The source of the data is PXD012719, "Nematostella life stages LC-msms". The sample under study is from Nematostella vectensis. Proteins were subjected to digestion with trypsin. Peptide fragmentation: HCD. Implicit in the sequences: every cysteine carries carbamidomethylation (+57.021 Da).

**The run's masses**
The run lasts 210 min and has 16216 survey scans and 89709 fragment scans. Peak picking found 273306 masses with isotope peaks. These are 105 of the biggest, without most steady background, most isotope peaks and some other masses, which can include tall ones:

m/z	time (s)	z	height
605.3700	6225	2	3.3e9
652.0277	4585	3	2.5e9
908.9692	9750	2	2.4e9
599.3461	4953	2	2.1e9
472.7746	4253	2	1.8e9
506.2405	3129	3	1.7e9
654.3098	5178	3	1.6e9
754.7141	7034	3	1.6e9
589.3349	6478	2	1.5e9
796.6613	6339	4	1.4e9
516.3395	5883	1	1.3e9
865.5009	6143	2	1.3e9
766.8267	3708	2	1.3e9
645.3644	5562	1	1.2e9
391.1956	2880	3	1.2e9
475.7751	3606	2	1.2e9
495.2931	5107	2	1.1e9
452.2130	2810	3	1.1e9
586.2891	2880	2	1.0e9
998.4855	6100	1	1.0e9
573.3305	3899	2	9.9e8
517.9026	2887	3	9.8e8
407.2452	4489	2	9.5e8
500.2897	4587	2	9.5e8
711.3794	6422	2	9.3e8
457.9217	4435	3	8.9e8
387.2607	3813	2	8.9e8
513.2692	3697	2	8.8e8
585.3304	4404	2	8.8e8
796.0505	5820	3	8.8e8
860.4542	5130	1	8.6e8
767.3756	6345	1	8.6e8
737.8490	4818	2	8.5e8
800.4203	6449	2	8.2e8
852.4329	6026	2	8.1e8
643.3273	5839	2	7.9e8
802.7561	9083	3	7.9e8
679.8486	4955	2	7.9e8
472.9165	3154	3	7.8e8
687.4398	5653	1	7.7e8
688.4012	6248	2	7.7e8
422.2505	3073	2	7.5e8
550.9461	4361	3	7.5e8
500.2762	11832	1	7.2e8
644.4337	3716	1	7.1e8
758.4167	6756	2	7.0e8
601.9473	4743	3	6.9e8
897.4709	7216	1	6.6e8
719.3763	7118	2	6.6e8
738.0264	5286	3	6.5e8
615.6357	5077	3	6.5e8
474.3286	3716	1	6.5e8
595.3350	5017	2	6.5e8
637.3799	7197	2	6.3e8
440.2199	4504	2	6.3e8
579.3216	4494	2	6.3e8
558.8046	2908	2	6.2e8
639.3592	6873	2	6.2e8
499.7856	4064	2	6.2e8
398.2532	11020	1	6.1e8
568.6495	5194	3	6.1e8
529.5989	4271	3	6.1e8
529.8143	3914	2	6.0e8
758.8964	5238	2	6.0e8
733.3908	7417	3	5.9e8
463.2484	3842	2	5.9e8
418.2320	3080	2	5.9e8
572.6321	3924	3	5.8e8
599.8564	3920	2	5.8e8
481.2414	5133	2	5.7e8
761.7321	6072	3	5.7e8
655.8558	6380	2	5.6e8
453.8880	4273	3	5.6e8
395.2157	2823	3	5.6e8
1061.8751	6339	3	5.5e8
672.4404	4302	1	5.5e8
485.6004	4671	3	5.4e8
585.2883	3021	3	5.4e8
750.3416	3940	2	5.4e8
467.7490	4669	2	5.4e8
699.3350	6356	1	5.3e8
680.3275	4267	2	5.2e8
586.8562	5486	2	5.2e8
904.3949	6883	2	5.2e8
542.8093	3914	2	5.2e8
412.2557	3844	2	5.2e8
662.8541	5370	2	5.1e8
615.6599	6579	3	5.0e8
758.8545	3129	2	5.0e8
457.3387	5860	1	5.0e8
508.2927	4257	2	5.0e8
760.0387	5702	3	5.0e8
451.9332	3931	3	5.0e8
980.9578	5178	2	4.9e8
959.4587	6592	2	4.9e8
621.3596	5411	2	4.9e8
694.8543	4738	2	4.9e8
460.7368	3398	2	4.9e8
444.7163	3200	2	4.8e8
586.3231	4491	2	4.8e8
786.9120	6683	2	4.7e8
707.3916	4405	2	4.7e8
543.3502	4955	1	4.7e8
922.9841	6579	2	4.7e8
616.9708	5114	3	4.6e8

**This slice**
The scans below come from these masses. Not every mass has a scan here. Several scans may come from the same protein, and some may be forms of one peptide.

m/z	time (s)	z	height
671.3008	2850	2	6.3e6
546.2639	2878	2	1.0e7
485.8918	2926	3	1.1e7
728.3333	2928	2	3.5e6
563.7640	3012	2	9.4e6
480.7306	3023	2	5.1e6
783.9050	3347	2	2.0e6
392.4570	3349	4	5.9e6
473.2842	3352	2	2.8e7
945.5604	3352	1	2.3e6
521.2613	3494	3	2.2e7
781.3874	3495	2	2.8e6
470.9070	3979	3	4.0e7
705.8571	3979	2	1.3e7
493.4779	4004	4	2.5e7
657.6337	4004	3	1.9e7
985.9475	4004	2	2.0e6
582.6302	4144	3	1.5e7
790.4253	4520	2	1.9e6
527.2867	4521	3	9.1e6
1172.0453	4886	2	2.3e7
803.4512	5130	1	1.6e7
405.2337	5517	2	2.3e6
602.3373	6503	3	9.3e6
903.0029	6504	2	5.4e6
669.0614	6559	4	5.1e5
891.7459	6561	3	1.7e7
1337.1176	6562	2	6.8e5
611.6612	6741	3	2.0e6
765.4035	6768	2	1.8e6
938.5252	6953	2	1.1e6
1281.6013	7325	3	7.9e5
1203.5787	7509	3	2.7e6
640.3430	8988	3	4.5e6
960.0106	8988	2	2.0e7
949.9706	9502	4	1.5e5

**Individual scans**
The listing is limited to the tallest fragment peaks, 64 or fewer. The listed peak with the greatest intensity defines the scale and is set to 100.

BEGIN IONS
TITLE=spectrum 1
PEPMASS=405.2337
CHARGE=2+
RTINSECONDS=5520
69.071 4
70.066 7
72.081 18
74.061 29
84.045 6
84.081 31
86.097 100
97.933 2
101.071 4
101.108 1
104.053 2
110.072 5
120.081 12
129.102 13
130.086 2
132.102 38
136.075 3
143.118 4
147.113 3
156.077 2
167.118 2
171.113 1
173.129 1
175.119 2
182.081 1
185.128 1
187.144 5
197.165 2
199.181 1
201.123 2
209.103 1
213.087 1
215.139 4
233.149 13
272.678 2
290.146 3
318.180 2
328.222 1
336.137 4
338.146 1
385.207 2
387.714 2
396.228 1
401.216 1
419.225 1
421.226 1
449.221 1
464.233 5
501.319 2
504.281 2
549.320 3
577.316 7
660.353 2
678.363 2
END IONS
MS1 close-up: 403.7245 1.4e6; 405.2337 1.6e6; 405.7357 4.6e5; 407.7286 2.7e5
Candidates:
* KMGFLTI (more likely than not)
From: Pyruvate kinase (NEMVEDRAFT_v1g157664, A7RER9), if the peptide is right
Fragment matches: 132.102: y1; 233.149: y2; 464.233: b4; 577.316: b5; 678.363: b6; 215.139: y2-H2O; 328.222: y3-H2O; 660.353: b6-H2O; 101.108: a1; 549.320: a5; 396.228: precursor-H2O^2; 318.180: int(GFL); 336.137: int(MGF); 449.221: int(MGFL); 74.061: immonium T; 84.081: immonium K-NH3; 86.097: immonium L/I; 104.053: immonium M; 120.081: immonium F

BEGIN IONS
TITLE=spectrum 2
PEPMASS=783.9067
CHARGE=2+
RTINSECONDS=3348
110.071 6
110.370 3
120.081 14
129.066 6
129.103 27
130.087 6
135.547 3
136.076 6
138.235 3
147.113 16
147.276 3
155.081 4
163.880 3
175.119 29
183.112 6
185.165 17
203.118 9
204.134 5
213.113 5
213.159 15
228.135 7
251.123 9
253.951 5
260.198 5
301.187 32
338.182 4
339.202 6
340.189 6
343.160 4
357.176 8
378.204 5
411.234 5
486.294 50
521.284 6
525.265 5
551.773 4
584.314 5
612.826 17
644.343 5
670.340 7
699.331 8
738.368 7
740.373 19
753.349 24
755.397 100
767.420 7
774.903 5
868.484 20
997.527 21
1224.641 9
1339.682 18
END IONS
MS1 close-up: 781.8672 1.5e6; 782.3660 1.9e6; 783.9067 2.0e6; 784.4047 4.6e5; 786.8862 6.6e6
Candidates:
* GAVDGGLEIPHSMKR (almost certain)
From: Large ribosomal subunit protein uL18 (NEMVEDRAFT_v1g236834, A7S1I9)
Fragment matches: 175.119: y1; 521.284: y4; 755.397: y6; 868.484: y7; 997.527: y8; 584.314: y10^2; 1224.641: y11; 612.826: y11^2; 1339.682: y12; 670.340: y12^2; 129.066: b2; 228.135: b3; 343.160: b4; 699.331: b8; 738.368: y6-NH3; 774.903: precursor-H2O^2; 340.189: int(EIP); 357.176: int(GGLE); 110.071: immonium H

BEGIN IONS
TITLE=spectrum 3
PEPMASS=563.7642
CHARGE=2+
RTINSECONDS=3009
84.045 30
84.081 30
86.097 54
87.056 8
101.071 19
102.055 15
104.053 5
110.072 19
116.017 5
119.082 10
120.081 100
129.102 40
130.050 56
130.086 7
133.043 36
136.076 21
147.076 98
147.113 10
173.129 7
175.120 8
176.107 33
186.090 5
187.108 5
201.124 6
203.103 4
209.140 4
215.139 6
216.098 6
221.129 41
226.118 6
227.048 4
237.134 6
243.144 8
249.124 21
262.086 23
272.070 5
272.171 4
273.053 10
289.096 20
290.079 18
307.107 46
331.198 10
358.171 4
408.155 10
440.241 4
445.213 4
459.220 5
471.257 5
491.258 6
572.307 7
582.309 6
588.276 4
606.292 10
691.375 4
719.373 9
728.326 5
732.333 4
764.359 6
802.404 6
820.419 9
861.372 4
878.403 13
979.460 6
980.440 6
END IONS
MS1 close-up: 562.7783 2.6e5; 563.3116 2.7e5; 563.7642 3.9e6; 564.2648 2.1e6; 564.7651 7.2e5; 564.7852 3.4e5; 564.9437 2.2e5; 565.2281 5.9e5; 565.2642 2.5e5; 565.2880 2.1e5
Candidates:
* FTNKDITCQ (almost certain)
From: Large ribosomal subunit protein uL18 (NEMVEDRAFT_v1g236834, A7S1I9)
Fragment matches: 147.076: y1; 307.107: y2; 408.155: y3; 764.359: y6; 878.403: y7; 249.124: b2; 491.258: b4; 606.292: b5; 719.373: b6; 820.419: b7; 130.050: y1-NH3; 289.096: y2-H2O; 290.079: y2-NH3; 861.372: y7-NH3; 588.276: b5-H2O; 802.404: b7-H2O; 221.129: a2; 691.375: a6; 215.139: int(IT); 216.098: int(TN); 243.144: int(NK); 262.086: int(TC); 358.171: int(NKD); 459.220: int(TNKD); 471.257: int(NKDI); 84.045: immonium Q-NH3; 84.081: immonium K-NH3; 86.097: immonium L/I; 87.056: immonium N; 101.071: immonium Q; 120.081: immonium F; 133.043: immonium C(cam)

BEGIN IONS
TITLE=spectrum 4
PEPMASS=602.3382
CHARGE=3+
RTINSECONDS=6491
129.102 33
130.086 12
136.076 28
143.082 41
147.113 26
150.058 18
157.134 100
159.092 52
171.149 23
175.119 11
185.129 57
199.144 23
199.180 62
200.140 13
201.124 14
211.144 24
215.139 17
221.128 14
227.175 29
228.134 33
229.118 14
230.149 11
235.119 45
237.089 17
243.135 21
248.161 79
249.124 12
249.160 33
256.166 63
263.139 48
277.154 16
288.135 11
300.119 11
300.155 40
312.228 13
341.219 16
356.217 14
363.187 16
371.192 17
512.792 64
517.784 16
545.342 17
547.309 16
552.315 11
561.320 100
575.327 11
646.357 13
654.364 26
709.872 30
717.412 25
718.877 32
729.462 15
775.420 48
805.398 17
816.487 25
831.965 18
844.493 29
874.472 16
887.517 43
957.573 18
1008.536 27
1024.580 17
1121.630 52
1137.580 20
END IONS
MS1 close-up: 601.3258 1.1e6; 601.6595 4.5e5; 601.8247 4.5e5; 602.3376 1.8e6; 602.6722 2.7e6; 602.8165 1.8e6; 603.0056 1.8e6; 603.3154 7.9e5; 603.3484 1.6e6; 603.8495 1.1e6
Candidates:
* AALLEWPHAVGIALDTK (almost certain)
From: Pyruvate kinase (NEMVEDRAFT_v1g157664, A7RER9)
Fragment matches: 147.113: y1; 248.161: y2; 363.187: y3; 547.309: y5; 717.412: y7; 816.487: y8; 887.517: y9; 1024.580: y10; 512.792: y10^2; 1121.630: y11; 561.320: y11^2; 654.364: y12^2; 718.877: y13^2; 775.420: y14^2; 831.965: y15^2; 143.082: b2; 256.166: b3; 129.102: y1-H2O; 130.086: y1-NH3; 230.149: y2-H2O; 552.315: y11-H2O^2; 709.872: y13-H2O^2; 157.134: int(AL-CO); 185.129: int(AL); 199.180: int(LL-CO); 201.124: int(LD-CO); 215.139: int(LE-CO); 227.175: int(LL); 228.134: int(AVG); 229.118: int(LD); 235.119: int(PH); 243.135: int(LE); 300.155: int(ALD); 341.219: int(AVGI); 356.217: int(LLE); 575.327: int(PHAVGI); 159.092: immonium W

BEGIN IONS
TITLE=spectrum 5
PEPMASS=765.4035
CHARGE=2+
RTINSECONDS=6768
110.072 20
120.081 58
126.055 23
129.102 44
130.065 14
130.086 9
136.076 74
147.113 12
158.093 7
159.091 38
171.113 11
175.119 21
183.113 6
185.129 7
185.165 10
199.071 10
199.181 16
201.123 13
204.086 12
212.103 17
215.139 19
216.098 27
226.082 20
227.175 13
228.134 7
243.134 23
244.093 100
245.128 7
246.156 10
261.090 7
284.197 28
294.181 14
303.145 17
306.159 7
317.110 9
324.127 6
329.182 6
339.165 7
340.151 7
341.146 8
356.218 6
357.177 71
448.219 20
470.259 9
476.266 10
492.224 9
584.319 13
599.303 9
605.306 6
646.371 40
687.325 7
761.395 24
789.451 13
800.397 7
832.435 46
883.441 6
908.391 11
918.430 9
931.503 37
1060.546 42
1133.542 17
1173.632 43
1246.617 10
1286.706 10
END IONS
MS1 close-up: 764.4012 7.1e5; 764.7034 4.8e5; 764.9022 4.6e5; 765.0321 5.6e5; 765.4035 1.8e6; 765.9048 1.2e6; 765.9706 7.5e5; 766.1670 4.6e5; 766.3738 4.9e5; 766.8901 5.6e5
Candidates:
* NEILEVADGIMVAR (almost certain)
From: Pyruvate kinase (NEMVEDRAFT_v1g157664, A7RER9)
Fragment matches: 175.119: y1; 246.156: y2; 476.266: y4; 646.371: y6; 761.395: y7; 832.435: y8; 931.503: y9; 1060.546: y10; 1173.632: y11; 1286.706: y12; 244.093: b2; 357.177: b3; 470.259: b4; 599.303: b5; 158.093: y1-NH3; 226.082: b2-H2O; 339.165: b3-H2O; 340.151: b3-NH3; 216.098: a2; 329.182: a3; 171.113: int(VA); 199.181: int(IL-CO); 215.139: int(EI-CO); 227.175: int(IL); 243.134: int(EI); 356.218: int(EIL)

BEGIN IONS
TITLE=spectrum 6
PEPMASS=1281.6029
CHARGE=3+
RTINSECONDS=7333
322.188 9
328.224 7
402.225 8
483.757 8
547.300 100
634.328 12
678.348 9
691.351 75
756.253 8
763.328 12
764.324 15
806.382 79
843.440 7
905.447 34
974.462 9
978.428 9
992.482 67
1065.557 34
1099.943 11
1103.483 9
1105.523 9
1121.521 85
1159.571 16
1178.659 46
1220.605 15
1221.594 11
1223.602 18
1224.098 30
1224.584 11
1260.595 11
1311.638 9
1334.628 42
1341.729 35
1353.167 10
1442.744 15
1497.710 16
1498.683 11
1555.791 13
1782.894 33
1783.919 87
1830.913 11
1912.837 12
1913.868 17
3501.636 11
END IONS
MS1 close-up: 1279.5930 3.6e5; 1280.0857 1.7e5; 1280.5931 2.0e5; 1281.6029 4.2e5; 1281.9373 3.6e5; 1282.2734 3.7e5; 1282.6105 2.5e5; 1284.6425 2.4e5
Candidates:
* LLTMLNLHEIYTGTDDVNGDEYNVESVDGSPGAFR via the M+1 peak (almost certain)
From: a variant or close relative of Large ribosomal subunit protein uL18 (NEMVEDRAFT_v1g236834, A7S1I9)
Fragment matches: 322.188: y2; 547.300: y5; 634.328: y6; 691.351: y7; 806.382: y8; 905.447: y9; 992.482: y10; 1121.521: y11; 1220.605: y12; 1334.628: y13; 1497.710: y14; 1912.837: y18; 328.224: b3; 1178.659: b10; 1341.729: b11; 1830.913: b16; 974.462: y10-H2O

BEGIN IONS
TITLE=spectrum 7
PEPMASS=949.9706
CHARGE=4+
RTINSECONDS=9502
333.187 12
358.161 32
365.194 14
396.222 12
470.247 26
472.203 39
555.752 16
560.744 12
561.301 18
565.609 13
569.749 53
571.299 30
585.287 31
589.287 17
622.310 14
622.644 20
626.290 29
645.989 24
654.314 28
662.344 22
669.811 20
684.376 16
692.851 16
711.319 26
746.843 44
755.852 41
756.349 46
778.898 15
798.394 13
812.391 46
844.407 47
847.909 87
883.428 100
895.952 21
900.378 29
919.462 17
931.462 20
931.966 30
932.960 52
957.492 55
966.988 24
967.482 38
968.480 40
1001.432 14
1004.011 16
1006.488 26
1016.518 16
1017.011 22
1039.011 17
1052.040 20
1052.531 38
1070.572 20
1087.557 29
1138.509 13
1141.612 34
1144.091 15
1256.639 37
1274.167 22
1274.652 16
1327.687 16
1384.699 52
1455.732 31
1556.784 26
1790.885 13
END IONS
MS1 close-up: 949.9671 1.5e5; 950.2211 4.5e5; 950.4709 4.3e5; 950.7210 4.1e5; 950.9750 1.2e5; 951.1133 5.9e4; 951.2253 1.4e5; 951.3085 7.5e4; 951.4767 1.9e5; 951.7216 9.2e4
Candidates:
* HNLEGYADTHISTAIAAVAASFTAGADAIICLTHTGR (almost certain)
From: Pyruvate kinase (NEMVEDRAFT_v1g157664, A7RER9)
Fragment matches: 333.187: y3; 470.247: y4; 571.299: y5; 684.376: y6; 844.407: y7; 957.492: y8; 1070.572: y9; 1141.612: y10; 1256.639: y11; 1327.687: y12; 1384.699: y13; 692.851: y13^2; 1455.732: y14; 1556.784: y15; 778.898: y15^2; 1790.885: y17; 895.952: y17^2; 931.462: y18^2; 966.988: y19^2; 1016.518: y20^2; 1052.040: y21^2; 1087.557: y22^2; 1144.091: y23^2; 365.194: b3; 900.378: b8; 1001.432: b9; 569.749: b10^2; 626.290: b11^2; 669.811: b12^2; 755.852: b14^2; 812.391: b15^2; 847.909: b16^2; 565.609: b16^3; 883.428: b17^2; 589.287: b17^3; 932.960: b18^2; 622.310: b18^3; 968.480: b19^2; 645.989: b19^3; 1004.011: b20^2; 560.744: b10-H2O^2; 711.319: b13-H2O^2; 746.843: b14-H2O^2; 1039.011: b21-NH3^2; 622.644: b18^3 isotope; 756.349: b14^2 isotope; 931.966: y18^2 isotope; 967.482: y19^2 isotope; 1017.011: y20^2 isotope

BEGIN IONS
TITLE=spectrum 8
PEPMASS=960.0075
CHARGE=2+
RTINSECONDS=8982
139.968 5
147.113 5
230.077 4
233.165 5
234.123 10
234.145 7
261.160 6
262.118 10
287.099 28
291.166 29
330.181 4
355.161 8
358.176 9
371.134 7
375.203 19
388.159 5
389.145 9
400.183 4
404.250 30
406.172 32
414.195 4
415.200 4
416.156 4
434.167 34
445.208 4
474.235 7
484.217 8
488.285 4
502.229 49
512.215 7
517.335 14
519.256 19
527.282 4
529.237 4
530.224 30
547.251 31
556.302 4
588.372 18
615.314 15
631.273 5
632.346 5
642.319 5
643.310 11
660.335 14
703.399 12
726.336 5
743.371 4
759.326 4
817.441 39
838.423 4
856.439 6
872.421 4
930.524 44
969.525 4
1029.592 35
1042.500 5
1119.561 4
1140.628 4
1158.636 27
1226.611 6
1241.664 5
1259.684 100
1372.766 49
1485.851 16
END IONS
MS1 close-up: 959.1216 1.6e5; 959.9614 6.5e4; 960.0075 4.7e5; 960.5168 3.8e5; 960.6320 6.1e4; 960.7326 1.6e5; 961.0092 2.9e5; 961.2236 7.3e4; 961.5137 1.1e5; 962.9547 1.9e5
Candidates:
* GDNFLITEVLNDALLGSK (almost certain)
From: Pyruvate kinase (NEMVEDRAFT_v1g157664, A7RER9)
Fragment matches: 147.113: y1; 234.145: y2; 291.166: y3; 404.250: y4; 517.335: y5; 588.372: y6; 703.399: y7; 817.441: y8; 930.524: y9; 1029.592: y10; 1158.636: y11; 1259.684: y12; 1372.766: y13; 1485.851: y14; 287.099: b3; 434.167: b4; 547.251: b5; 660.335: b6; 1140.628: y11-H2O; 1241.664: y12-H2O; 416.156: b4-H2O; 529.237: b5-H2O; 530.224: b5-NH3; 642.319: b6-H2O; 643.310: b6-NH3; 743.371: b7-H2O; 872.421: b8-H2O; 406.172: a4; 519.256: a5; 230.077: int(DN); 233.165: int(FL-CO); 234.123: int(NF-CO); 261.160: int(FL); 262.118: int(NF); 375.203: int(NFL); 414.195: int(LNDA); 488.285: int(NFLI)

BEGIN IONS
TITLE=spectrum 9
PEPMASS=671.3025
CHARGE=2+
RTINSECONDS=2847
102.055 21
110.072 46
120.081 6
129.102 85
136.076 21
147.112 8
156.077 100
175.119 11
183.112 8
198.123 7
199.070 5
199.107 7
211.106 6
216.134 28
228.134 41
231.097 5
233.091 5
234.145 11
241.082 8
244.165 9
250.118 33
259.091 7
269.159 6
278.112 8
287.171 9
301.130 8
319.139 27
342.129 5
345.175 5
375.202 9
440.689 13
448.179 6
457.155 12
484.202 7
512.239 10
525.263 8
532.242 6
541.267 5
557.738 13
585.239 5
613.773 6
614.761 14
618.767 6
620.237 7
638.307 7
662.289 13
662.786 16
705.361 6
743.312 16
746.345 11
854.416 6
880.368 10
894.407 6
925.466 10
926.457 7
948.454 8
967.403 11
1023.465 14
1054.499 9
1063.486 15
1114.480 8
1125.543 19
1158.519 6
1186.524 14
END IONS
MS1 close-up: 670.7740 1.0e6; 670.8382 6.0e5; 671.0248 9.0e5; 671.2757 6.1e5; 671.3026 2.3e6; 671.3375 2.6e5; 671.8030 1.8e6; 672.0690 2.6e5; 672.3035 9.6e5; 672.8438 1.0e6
Candidates:
* LNFSHGTHEYH (almost certain)
From: Pyruvate kinase (NEMVEDRAFT_v1g157664, A7RER9)
Fragment matches: 156.077: y1; 319.139: y2; 448.179: y3; 585.239: y4; 743.312: y6; 880.368: y7; 440.689: y7^2; 967.403: y8; 484.202: y8^2; 1114.480: y9; 557.738: y9^2; 614.761: y10^2; 228.134: b2; 375.202: b3; 894.407: b8; 1023.465: b9; 512.239: b9^2; 1186.524: b10; 301.130: y2-H2O; 211.106: b2-NH3; 638.307: b6-H2O; 662.289: precursor-H2O^2; 662.786: precursor-NH3^2; 102.055: immonium E; 110.072: immonium H; 120.081: immonium F; 136.076: immonium Y

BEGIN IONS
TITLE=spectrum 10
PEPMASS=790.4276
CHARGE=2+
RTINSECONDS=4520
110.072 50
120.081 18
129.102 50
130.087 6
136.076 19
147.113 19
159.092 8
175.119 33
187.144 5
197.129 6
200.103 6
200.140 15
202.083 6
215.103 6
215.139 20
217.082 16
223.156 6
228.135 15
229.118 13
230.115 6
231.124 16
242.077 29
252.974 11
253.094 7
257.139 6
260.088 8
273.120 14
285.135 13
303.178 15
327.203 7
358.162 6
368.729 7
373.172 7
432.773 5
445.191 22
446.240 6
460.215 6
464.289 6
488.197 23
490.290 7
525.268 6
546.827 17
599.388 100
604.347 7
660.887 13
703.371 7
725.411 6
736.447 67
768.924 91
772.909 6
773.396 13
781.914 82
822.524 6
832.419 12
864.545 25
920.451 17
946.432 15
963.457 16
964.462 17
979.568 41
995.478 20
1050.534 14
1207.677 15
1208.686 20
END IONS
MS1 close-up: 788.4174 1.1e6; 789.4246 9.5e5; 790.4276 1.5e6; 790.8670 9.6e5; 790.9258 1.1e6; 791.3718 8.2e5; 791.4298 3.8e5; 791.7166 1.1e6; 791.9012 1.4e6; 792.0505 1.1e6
Candidates:
* (+43.01)-SELDIDKHPLTIR (highly likely)
From: Pyruvate kinase (NEMVEDRAFT_v1g157664, A7RER9)
Fragment matches: 175.119: y1; 599.388: y5; 736.447: y6; 368.729: y6^2; 864.545: y7; 432.773: y7^2; 979.568: y8; 490.290: y8^2; 546.827: y9^2; 1207.677: y10; 604.347: y10^2; 660.887: y11^2; 725.411: y12^2; 260.088: b2; 373.172: b3; 488.197: b4; 703.371: b12^2; 242.077: b2-H2O; 963.457: b8-H2O; 781.914: precursor-NH3^2; 187.144: int(LT-CO); 197.129: int(LT-H2O); 215.139: int(LT); 229.118: int(LD); 358.162: int(ELD); 110.072: immonium H; 964.462: b8-H2O isotope; 1208.686: y10 isotope

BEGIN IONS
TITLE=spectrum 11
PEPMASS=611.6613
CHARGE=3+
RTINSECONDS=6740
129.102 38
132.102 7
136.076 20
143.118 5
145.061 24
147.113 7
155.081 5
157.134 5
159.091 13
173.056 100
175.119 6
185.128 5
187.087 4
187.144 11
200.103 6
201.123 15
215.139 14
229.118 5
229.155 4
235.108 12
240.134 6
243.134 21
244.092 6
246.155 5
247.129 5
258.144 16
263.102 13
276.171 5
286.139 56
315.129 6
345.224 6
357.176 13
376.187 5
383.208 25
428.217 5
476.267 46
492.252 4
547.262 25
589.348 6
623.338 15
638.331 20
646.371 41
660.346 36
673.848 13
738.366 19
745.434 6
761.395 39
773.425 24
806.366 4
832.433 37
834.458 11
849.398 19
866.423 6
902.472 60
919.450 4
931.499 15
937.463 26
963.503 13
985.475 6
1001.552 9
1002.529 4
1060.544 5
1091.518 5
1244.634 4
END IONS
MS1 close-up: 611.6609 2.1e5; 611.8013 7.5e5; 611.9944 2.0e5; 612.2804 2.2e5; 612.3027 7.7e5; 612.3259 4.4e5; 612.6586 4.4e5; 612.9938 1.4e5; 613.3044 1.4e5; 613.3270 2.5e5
Against scan 5, this peptide measures about 303.17 Da heavier. Shared peaks include that scan's y1, y2, y4, y6, y7, y8, y9 and y10. Shifted by that mass: that scan's b2 to 547.262 (b4 here), b3 to 660.346 (b5 here), b4 to 773.425 (b6 here), b5 to 902.472 (b7 here).
Candidates:
* RFNEILEVADGIMVAR (almost certain)
From: Pyruvate kinase (NEMVEDRAFT_v1g157664, A7RER9)
Fragment matches: 175.119: y1; 246.155: y2; 345.224: y3; 476.267: y4; 589.348: y5; 646.371: y6; 761.395: y7; 832.433: y8; 931.499: y9; 1060.544: y10; 547.262: b4; 660.346: b5; 773.425: b6; 902.472: b7; 1001.552: b8; 1244.634: b11; 745.434: a6; 244.092: int(ADG); 286.139: int(VAD); 357.176: int(NEI)

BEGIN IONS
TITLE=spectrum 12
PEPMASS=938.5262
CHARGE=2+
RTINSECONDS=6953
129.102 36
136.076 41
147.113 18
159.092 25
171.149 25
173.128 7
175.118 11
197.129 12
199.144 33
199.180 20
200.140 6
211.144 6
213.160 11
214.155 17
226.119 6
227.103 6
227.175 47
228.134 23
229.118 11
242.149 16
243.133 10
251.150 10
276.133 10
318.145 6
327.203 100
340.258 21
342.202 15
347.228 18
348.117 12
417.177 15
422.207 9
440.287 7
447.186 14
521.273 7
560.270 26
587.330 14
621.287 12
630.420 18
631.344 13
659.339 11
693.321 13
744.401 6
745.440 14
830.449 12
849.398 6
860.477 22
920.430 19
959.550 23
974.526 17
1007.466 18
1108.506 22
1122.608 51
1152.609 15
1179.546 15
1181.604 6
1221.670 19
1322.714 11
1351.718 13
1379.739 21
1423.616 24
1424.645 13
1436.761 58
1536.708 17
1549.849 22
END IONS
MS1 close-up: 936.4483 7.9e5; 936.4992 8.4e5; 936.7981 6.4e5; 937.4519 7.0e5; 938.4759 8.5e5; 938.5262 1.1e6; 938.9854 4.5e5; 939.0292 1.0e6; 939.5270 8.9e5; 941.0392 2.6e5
Candidates:
* VVQIGGTVYVDDGLISLK (almost certain)
From: Pyruvate kinase (NEMVEDRAFT_v1g157664, A7RER9)
Fragment matches: 147.113: y1; 347.228: y3; 630.420: y6; 745.440: y7; 860.477: y8; 959.550: y9; 1122.608: y10; 1221.670: y11; 1322.714: y12; 1379.739: y13; 1436.761: y14; 1549.849: y15; 199.144: b2; 327.203: b3; 440.287: b4; 129.102: y1-H2O; 830.449: y16-H2O^2; 171.149: a2; 199.180: int(LI-CO); 200.140: int(VQ-CO); 214.155: int(QI-CO); 227.175: int(LI); 228.134: int(VQ); 242.149: int(QI); 136.076: immonium Y

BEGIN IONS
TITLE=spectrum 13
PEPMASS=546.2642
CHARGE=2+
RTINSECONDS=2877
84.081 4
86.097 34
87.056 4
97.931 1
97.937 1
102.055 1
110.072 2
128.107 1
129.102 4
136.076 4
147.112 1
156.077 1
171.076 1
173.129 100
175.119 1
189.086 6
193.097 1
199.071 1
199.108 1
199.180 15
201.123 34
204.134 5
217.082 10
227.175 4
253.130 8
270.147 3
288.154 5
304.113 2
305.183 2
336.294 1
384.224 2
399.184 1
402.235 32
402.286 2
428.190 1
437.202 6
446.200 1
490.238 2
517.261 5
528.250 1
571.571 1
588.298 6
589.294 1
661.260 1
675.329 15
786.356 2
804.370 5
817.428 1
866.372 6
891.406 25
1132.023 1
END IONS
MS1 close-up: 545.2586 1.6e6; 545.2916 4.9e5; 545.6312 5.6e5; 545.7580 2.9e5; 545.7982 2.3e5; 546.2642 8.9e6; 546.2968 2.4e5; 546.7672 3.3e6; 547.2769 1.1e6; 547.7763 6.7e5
Candidates:
* SLSESADPTGK (almost certain)
From: Pyruvate kinase (NEMVEDRAFT_v1g157664, A7RER9)
Fragment matches: 147.112: y1; 204.134: y2; 305.183: y3; 402.235: y4; 517.261: y5; 588.298: y6; 675.329: y7; 804.370: y8; 891.406: y9; 201.123: b2; 288.154: b3; 129.102: y1-H2O; 384.224: y4-H2O; 786.356: y8-H2O; 437.202: y9-H2O^2; 270.147: b3-H2O; 399.184: b4-H2O; 173.129: a2; 189.086: int(SE-CO); 199.071: int(SE-H2O); 199.108: int(PT); 217.082: int(SE); 304.113: int(SES); 84.081: immonium K-NH3; 86.097: immonium L/I; 102.055: immonium E

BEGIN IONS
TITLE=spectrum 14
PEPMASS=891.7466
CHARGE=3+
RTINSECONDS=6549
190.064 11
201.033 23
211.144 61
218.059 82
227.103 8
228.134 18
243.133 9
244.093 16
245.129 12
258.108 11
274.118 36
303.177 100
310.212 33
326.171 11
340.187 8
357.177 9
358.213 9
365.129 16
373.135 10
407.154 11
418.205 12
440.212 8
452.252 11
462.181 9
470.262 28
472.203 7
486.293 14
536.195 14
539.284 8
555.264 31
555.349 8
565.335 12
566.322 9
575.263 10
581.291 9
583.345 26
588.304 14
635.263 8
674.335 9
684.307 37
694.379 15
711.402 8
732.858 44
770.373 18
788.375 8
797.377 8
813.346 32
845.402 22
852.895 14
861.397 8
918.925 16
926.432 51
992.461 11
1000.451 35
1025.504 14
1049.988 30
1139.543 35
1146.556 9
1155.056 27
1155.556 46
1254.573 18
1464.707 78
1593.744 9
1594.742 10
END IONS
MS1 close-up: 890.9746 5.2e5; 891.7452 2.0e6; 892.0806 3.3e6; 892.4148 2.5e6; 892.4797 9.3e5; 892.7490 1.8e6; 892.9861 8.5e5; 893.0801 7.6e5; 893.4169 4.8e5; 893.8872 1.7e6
Candidates:
* GCFPIVYDQEPLDNVLEEHDQR (almost certain)
From: Pyruvate kinase (NEMVEDRAFT_v1g157664, A7RER9)
Fragment matches: 303.177: y2; 418.205: y3; 555.264: y4; 684.307: y5; 813.346: y6; 926.432: y7; 1025.504: y8; 1139.543: y9; 1254.573: y10; 1464.707: y12; 732.858: y12^2; 1593.744: y13; 797.377: y13^2; 918.925: y15^2; 1000.451: y16^2; 1049.988: y17^2; 1155.056: y19^2; 770.373: y19^3; 218.059: b2; 365.129: b3; 462.181: b4; 575.263: b5; 674.335: b6; 788.375: y13-H2O^2; 852.895: y14-NH3^2; 190.064: a2; 211.144: int(PI); 227.103: int(EP); 243.133: int(LE); 244.093: int(DQ); 245.129: int(FP); 258.108: int(QE); 310.212: int(PIV); 326.171: int(PLD); 340.187: int(EPL); 358.213: int(FPI); 373.135: int(DQE); 407.154: int(YDQ); 440.212: int(PLDN); 536.195: int(YDQE); 539.284: int(PLDNV); 588.304: int(PIVYD); 1155.556: y19^2 isotope; 1594.742: y13 isotope

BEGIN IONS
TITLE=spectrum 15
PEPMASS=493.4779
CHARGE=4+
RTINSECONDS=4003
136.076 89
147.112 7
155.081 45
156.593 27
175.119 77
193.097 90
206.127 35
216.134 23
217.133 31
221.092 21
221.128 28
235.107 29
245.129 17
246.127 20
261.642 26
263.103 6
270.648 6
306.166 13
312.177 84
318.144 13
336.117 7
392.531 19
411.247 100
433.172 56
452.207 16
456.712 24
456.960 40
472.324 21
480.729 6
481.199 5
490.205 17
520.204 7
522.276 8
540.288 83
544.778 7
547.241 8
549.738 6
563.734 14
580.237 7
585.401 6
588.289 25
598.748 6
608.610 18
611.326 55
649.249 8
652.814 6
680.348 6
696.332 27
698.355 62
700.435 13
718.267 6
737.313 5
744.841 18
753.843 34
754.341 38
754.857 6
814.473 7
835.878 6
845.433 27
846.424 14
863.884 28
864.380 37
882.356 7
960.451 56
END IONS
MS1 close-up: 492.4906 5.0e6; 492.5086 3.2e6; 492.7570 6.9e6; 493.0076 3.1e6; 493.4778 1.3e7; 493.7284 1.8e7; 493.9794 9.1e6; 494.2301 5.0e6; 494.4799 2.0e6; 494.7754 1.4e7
Candidates:
* FPGYDSESKDFSAEVHR (almost certain)
From: Large ribosomal subunit protein uL18 (NEMVEDRAFT_v1g236834, A7S1I9)
Fragment matches: 175.119: y1; 312.177: y2; 156.593: y2^2; 411.247: y3; 206.127: y3^2; 540.288: y4; 270.648: y4^2; 611.326: y5; 306.166: y5^2; 698.355: y6; 845.433: y7; 960.451: y8; 480.729: y8^2; 544.778: y9^2; 588.289: y10^2; 392.531: y10^3; 652.814: y11^2; 696.332: y12^2; 753.843: y13^2; 863.884: y15^2; 608.610: y16^3; 456.712: y16^4; 245.129: b2; 580.237: b5; 563.734: b10^2; 522.276: y4-H2O; 261.642: y4-H2O^2; 680.348: y6-H2O; 744.841: y13-H2O^2; 217.133: a2; 155.081: int(PG); 193.097: int(GY-CO); 216.134: int(SK); 221.092: int(GY); 235.107: int(FS); 263.103: int(DF); 318.144: int(PGY); 336.117: int(GYD); 433.172: int(PGYD); 520.204: int(PGYDS); 649.249: int(PGYDSE); 136.076: immonium Y; 456.960: y16^4 isotope; 754.341: y13^2 isotope; 864.380: y15^2 isotope

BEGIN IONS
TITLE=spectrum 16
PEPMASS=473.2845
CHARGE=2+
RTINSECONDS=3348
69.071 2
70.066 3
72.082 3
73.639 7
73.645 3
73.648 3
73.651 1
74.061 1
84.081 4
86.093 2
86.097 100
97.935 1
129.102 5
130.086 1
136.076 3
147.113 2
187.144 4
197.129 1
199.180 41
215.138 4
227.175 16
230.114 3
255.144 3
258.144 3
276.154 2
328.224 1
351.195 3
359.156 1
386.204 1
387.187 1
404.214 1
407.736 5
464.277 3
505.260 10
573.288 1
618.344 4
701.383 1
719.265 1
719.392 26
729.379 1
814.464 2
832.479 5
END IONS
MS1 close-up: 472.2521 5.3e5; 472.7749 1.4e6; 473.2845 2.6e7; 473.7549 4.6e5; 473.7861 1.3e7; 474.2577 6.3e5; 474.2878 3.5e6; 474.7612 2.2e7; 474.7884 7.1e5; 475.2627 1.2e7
Candidates:
* ILTLTQEK (almost certain)
From: Pyruvate kinase (NEMVEDRAFT_v1g157664, A7RER9)
Fragment matches: 147.113: y1; 276.154: y2; 404.214: y3; 505.260: y4; 618.344: y5; 719.392: y6; 832.479: y7; 227.175: b2; 328.224: b3; 129.102: y1-H2O; 130.086: y1-NH3; 258.144: y2-H2O; 386.204: y3-H2O; 387.187: y3-NH3; 701.383: y6-H2O; 351.195: y6-H2O^2; 814.464: y7-H2O; 407.736: y7-H2O^2; 199.180: a2; 464.277: precursor-H2O^2; 187.144: int(LT-CO); 197.129: int(LT-H2O); 215.138: int(LT); 230.114: int(TQ); 359.156: int(TQE); 74.061: immonium T; 84.081: immonium K-NH3; 86.097: immonium L/I

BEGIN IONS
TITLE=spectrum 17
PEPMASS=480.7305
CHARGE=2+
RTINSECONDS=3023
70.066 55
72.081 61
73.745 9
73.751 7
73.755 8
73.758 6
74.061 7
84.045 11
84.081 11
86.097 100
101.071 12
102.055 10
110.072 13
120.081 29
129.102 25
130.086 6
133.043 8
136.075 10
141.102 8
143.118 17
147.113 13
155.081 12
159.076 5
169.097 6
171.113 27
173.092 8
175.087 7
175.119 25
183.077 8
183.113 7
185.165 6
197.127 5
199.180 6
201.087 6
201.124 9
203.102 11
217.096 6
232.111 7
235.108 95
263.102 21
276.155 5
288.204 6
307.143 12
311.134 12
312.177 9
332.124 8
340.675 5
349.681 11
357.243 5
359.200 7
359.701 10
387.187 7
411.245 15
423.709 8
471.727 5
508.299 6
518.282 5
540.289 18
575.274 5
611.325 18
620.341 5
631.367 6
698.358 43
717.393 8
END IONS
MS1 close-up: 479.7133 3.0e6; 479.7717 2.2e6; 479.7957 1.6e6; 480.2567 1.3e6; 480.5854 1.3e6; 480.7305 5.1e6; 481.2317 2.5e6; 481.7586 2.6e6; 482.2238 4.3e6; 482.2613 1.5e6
Against scan 15, this peptide measures about 1010.44 Da lighter. The peaks in common include scan 15's y1, y2, y3, y4, y5 and y6.
Candidates:
* DFSAEVHR (almost certain)
From: Large ribosomal subunit protein uL18 (NEMVEDRAFT_v1g236834, A7S1I9)
Fragment matches: 175.119: y1; 312.177: y2; 411.245: y3; 540.289: y4; 611.325: y5; 698.358: y6; 349.681: y6^2; 263.102: b2; 340.675: y6-H2O^2; 332.124: b3-H2O; 235.108: a2; 471.727: precursor-H2O^2; 387.187: int(SAEV); 72.081: immonium V; 84.045: immonium E-H2O; 102.055: immonium E; 110.072: immonium H; 120.081: immonium F

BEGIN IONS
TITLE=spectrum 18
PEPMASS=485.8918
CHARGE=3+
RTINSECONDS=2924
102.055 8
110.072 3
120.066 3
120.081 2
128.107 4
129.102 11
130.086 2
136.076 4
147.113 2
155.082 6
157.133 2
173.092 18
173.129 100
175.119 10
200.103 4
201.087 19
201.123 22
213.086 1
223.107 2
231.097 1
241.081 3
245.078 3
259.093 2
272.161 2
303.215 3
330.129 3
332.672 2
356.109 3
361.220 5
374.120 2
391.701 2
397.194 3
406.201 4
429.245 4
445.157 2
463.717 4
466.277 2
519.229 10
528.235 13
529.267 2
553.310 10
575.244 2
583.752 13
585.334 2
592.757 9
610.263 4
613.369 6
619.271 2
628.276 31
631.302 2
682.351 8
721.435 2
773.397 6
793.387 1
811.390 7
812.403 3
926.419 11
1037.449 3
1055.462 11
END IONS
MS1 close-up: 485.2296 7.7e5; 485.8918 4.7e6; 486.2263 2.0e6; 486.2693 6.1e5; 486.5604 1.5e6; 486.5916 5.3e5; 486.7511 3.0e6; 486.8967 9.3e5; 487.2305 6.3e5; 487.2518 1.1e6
Candidates:
* SLAEEDEESYKR (almost certain)
From: a variant or close relative of Large ribosomal subunit protein uL18 (NEMVEDRAFT_v1g236834, A7S1I9)
Fragment matches: 175.119: y1; 303.215: y2; 466.277: y3; 553.310: y4; 682.351: y5; 811.390: y6; 406.201: y6^2; 926.419: y7; 463.717: y7^2; 1055.462: y8; 528.235: y8^2; 592.757: y9^2; 628.276: y10^2; 201.123: b2; 272.161: b3; 332.672: y5-H2O^2; 793.387: y6-H2O; 397.194: y6-H2O^2; 1037.449: y8-H2O; 519.229: y8-H2O^2; 583.752: y9-H2O^2; 619.271: y10-H2O^2; 173.129: a2; 173.092: int(AE-CO); 201.087: int(AE); 231.097: int(EE-CO); 241.081: int(EE-H2O); 245.078: int(ED); 259.093: int(EE); 330.129: int(AEE); 356.109: int(EED-H2O); 374.120: int(EED); 445.157: int(AEED); 102.055: immonium E; 136.076: immonium Y

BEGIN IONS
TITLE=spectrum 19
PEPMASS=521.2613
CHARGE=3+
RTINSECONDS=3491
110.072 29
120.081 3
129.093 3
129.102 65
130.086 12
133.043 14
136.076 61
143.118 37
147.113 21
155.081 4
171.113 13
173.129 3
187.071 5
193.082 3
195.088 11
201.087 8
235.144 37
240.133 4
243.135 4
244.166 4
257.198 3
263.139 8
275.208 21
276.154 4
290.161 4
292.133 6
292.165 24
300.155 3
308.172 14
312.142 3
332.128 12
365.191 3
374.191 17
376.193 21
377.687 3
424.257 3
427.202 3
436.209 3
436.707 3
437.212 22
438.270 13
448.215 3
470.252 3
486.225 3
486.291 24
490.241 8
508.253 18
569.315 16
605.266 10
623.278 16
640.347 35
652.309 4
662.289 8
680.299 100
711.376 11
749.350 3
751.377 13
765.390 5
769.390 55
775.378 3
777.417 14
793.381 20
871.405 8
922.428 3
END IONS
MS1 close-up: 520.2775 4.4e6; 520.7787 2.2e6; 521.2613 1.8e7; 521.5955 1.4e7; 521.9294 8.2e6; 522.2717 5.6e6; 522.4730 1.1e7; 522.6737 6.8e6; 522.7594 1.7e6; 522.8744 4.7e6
Candidates:
* HGIEADGIEAMYKK (almost certain)
From: Large ribosomal subunit protein uL18 (NEMVEDRAFT_v1g236834, A7S1I9)
Fragment matches: 147.113: y1; 275.208: y2; 438.270: y3; 569.315: y4; 640.347: y5; 769.390: y6; 470.252: y8^2; 195.088: b2; 308.172: b3; 437.212: b4; 508.253: b5; 623.278: b6; 312.142: b6^2; 680.299: b7; 793.381: b8; 922.428: b9; 129.102: y1-H2O; 130.086: y1-NH3; 257.198: y2-H2O; 751.377: y6-H2O; 376.193: y6-H2O^2; 290.161: b3-H2O; 490.241: b5-H2O; 605.266: b6-H2O; 662.289: b7-H2O; 775.378: b8-H2O; 652.309: a7; 765.390: a8; 143.118: int(GI-CO); 171.113: int(GI); 187.071: int(AD); 201.087: int(EA); 243.135: int(IE); 292.165: int(YK); 300.155: int(GIE); 332.128: int(EAM); 110.072: immonium H; 136.076: immonium Y

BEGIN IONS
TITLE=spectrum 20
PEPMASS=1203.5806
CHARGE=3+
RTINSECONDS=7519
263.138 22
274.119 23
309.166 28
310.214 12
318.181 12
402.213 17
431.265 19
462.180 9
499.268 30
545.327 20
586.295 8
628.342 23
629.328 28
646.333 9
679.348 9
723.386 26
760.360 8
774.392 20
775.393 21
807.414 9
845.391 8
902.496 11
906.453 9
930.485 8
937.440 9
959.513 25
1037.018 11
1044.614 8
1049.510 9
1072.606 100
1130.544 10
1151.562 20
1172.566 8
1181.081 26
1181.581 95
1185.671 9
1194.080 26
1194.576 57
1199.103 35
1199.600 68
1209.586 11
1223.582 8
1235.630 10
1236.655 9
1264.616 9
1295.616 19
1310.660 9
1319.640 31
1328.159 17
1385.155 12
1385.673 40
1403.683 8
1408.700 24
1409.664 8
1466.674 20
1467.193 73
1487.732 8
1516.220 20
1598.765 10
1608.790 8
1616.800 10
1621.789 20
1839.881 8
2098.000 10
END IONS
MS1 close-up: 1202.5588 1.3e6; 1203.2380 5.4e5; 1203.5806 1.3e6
Candidates:
* GCFPIVYDQEPLDNVLEEHDQRLDFALGMGK via the M+3 peak (highly likely)
* GCFPIVYDQEPLDN(+0.98)VLEEHDQRLDFALGMGK via the M+2 peak (less likely)
From: Pyruvate kinase (NEMVEDRAFT_v1g157664, A7RER9)
Fragment matches under the best match: 723.386: y7; 1487.732: y13; 1616.800: y14; 1199.103: y21^2; 1385.155: y24^2; 1466.674: y25^2; 1516.220: y26^2; 462.180: b4; 1598.765: y14-H2O; 1199.600: y21^2 isotope

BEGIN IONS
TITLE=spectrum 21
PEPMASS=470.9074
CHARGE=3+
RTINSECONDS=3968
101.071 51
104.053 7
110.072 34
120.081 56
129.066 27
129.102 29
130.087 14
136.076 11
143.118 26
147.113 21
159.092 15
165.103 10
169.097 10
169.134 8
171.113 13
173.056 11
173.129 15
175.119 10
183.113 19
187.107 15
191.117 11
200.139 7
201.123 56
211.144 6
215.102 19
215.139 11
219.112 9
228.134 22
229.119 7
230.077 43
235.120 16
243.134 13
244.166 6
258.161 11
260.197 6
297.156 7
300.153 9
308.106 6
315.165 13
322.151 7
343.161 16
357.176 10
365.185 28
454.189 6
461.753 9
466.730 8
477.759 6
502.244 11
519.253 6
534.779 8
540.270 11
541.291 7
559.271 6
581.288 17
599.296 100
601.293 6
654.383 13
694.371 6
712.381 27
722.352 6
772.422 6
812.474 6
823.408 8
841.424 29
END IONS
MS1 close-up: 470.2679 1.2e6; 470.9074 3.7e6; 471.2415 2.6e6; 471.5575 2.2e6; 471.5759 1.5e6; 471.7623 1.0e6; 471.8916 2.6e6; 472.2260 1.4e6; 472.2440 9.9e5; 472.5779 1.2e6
Relative to scan 2, this peptide measures about 156.10 Da lighter. Recurring here: scan 2's b2, b3 and b4. Shifted by that mass, divided by the ion's charge: that scan's y4 to 365.185 (y3 here), y6 to 599.296 (y5 here), y7 to 712.381 (y6 here), y8 to 841.424 (y7 here), y11^2 to 534.779 (y10^2 here).
Candidates:
* GAVDGGLEIPHSMK (almost certain)
From: Large ribosomal subunit protein uL18 (NEMVEDRAFT_v1g236834, A7S1I9)
Fragment matches: 147.113: y1; 365.185: y3; 502.244: y4; 599.296: y5; 300.153: y5^2; 712.381: y6; 841.424: y7; 477.759: y8^2; 534.779: y10^2; 129.066: b2; 228.134: b3; 343.161: b4; 129.102: y1-H2O; 130.087: y1-NH3; 581.288: y5-H2O; 694.371: y6-H2O; 823.408: y7-H2O; 101.071: a2; 200.139: a3; 315.165: a4; 143.118: int(AV-CO); 171.113: int(AV); 173.056: int(DG); 187.107: int(VD-CO); 211.144: int(IP); 215.102: int(VD); 215.139: int(LE-CO); 230.077: int(DGG); 235.120: int(PH); 243.134: int(LE); 322.151: int(PHS); 357.176: int(GGLE); 104.053: immonium M; 110.072: immonium H

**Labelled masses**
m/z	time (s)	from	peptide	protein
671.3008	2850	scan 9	LNFSHGTHEYH	Pyruvate kinase (A7RER9)
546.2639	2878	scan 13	SLSESADPTGK	Pyruvate kinase (A7RER9)
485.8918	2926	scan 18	SLAEEDEESYKR	a variant or close relative of Large ribosomal subunit protein uL18 (A7S1I9)
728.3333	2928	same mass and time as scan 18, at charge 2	SLAEEDEESYKR	a variant or close relative of Large ribosomal subunit protein uL18 (A7S1I9)
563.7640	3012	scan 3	FTNKDITCQ	Large ribosomal subunit protein uL18 (A7S1I9)
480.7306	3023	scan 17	DFSAEVHR	Large ribosomal subunit protein uL18 (A7S1I9)
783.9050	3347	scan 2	GAVDGGLEIPHSMKR	Large ribosomal subunit protein uL18 (A7S1I9)
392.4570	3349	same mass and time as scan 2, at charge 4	GAVDGGLEIPHSMKR	Large ribosomal subunit protein uL18 (A7S1I9)
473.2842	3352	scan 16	ILTLTQEK	Pyruvate kinase (A7RER9)
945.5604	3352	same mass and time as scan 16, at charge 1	ILTLTQEK	Pyruvate kinase (A7RER9)
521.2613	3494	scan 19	HGIEADGIEAMYKK	Large ribosomal subunit protein uL18 (A7S1I9)
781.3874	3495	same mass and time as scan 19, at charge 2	HGIEADGIEAMYKK	Large ribosomal subunit protein uL18 (A7S1I9)
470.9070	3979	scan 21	GAVDGGLEIPHSMK	Large ribosomal subunit protein uL18 (A7S1I9)
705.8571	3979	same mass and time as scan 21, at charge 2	GAVDGGLEIPHSMK	Large ribosomal subunit protein uL18 (A7S1I9)
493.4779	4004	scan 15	FPGYDSESKDFSAEVHR	Large ribosomal subunit protein uL18 (A7S1I9)
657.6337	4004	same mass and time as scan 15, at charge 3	FPGYDSESKDFSAEVHR	Large ribosomal subunit protein uL18 (A7S1I9)
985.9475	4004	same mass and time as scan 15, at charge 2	FPGYDSESKDFSAEVHR	Large ribosomal subunit protein uL18 (A7S1I9)
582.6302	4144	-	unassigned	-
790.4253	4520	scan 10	(+43.01)-SELDIDKHPLTIR	Pyruvate kinase (A7RER9)
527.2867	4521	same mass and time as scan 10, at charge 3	(+43.01)-SELDIDKHPLTIR	Pyruvate kinase (A7RER9)
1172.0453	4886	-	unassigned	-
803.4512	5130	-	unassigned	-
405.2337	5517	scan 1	KMGFLTI (uncertain)	Pyruvate kinase (A7RER9), if the peptide is right
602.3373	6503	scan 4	AALLEWPHAVGIALDTK	Pyruvate kinase (A7RER9)
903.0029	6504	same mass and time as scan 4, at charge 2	AALLEWPHAVGIALDTK	Pyruvate kinase (A7RER9)
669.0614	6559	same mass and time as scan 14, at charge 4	GCFPIVYDQEPLDNVLEEHDQR	Pyruvate kinase (A7RER9)
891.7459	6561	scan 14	GCFPIVYDQEPLDNVLEEHDQR	Pyruvate kinase (A7RER9)
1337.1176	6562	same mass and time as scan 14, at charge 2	GCFPIVYDQEPLDNVLEEHDQR	Pyruvate kinase (A7RER9)
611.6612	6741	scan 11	RFNEILEVADGIMVAR	Pyruvate kinase (A7RER9)
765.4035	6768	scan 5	NEILEVADGIMVAR	Pyruvate kinase (A7RER9)
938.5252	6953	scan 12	VVQIGGTVYVDDGLISLK	Pyruvate kinase (A7RER9)
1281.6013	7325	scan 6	LLTMLNLHEIYTGTDDVNGDEYNVESVDGSPGAFR via the M+1 peak	a variant or close relative of Large ribosomal subunit protein uL18 (A7S1I9)
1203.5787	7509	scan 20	GCFPIVYDQEPLDNVLEEHDQRLDFALGMGK via the M+3 peak	Pyruvate kinase (A7RER9)
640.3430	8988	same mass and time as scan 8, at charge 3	GDNFLITEVLNDALLGSK	Pyruvate kinase (A7RER9)
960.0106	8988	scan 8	GDNFLITEVLNDALLGSK	Pyruvate kinase (A7RER9)
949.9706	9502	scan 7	HNLEGYADTHISTAIAAVAASFTAGADAIICLTHTGR	Pyruvate kinase (A7RER9)

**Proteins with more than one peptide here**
- Scans 2, 3, 6, 15, 17, 18, 19 and 21: 8 peptides of Large ribosomal subunit protein uL18 (NEMVEDRAFT_v1g236834, A7S1I9) or of its close relatives.
- Scans 4, 5, 7, 8, 9, 10, 11, 12, 13, 14, 16 and 20: 12 peptides of Pyruvate kinase (NEMVEDRAFT_v1g157664, A7RER9). These scans cover residues 34-46, 77-87, 97-113, 162-179, 184-201, 274-289, 395-431, 463-493, 522-529 and 535-545 of its 556 residues. Scan 1 may belong here too.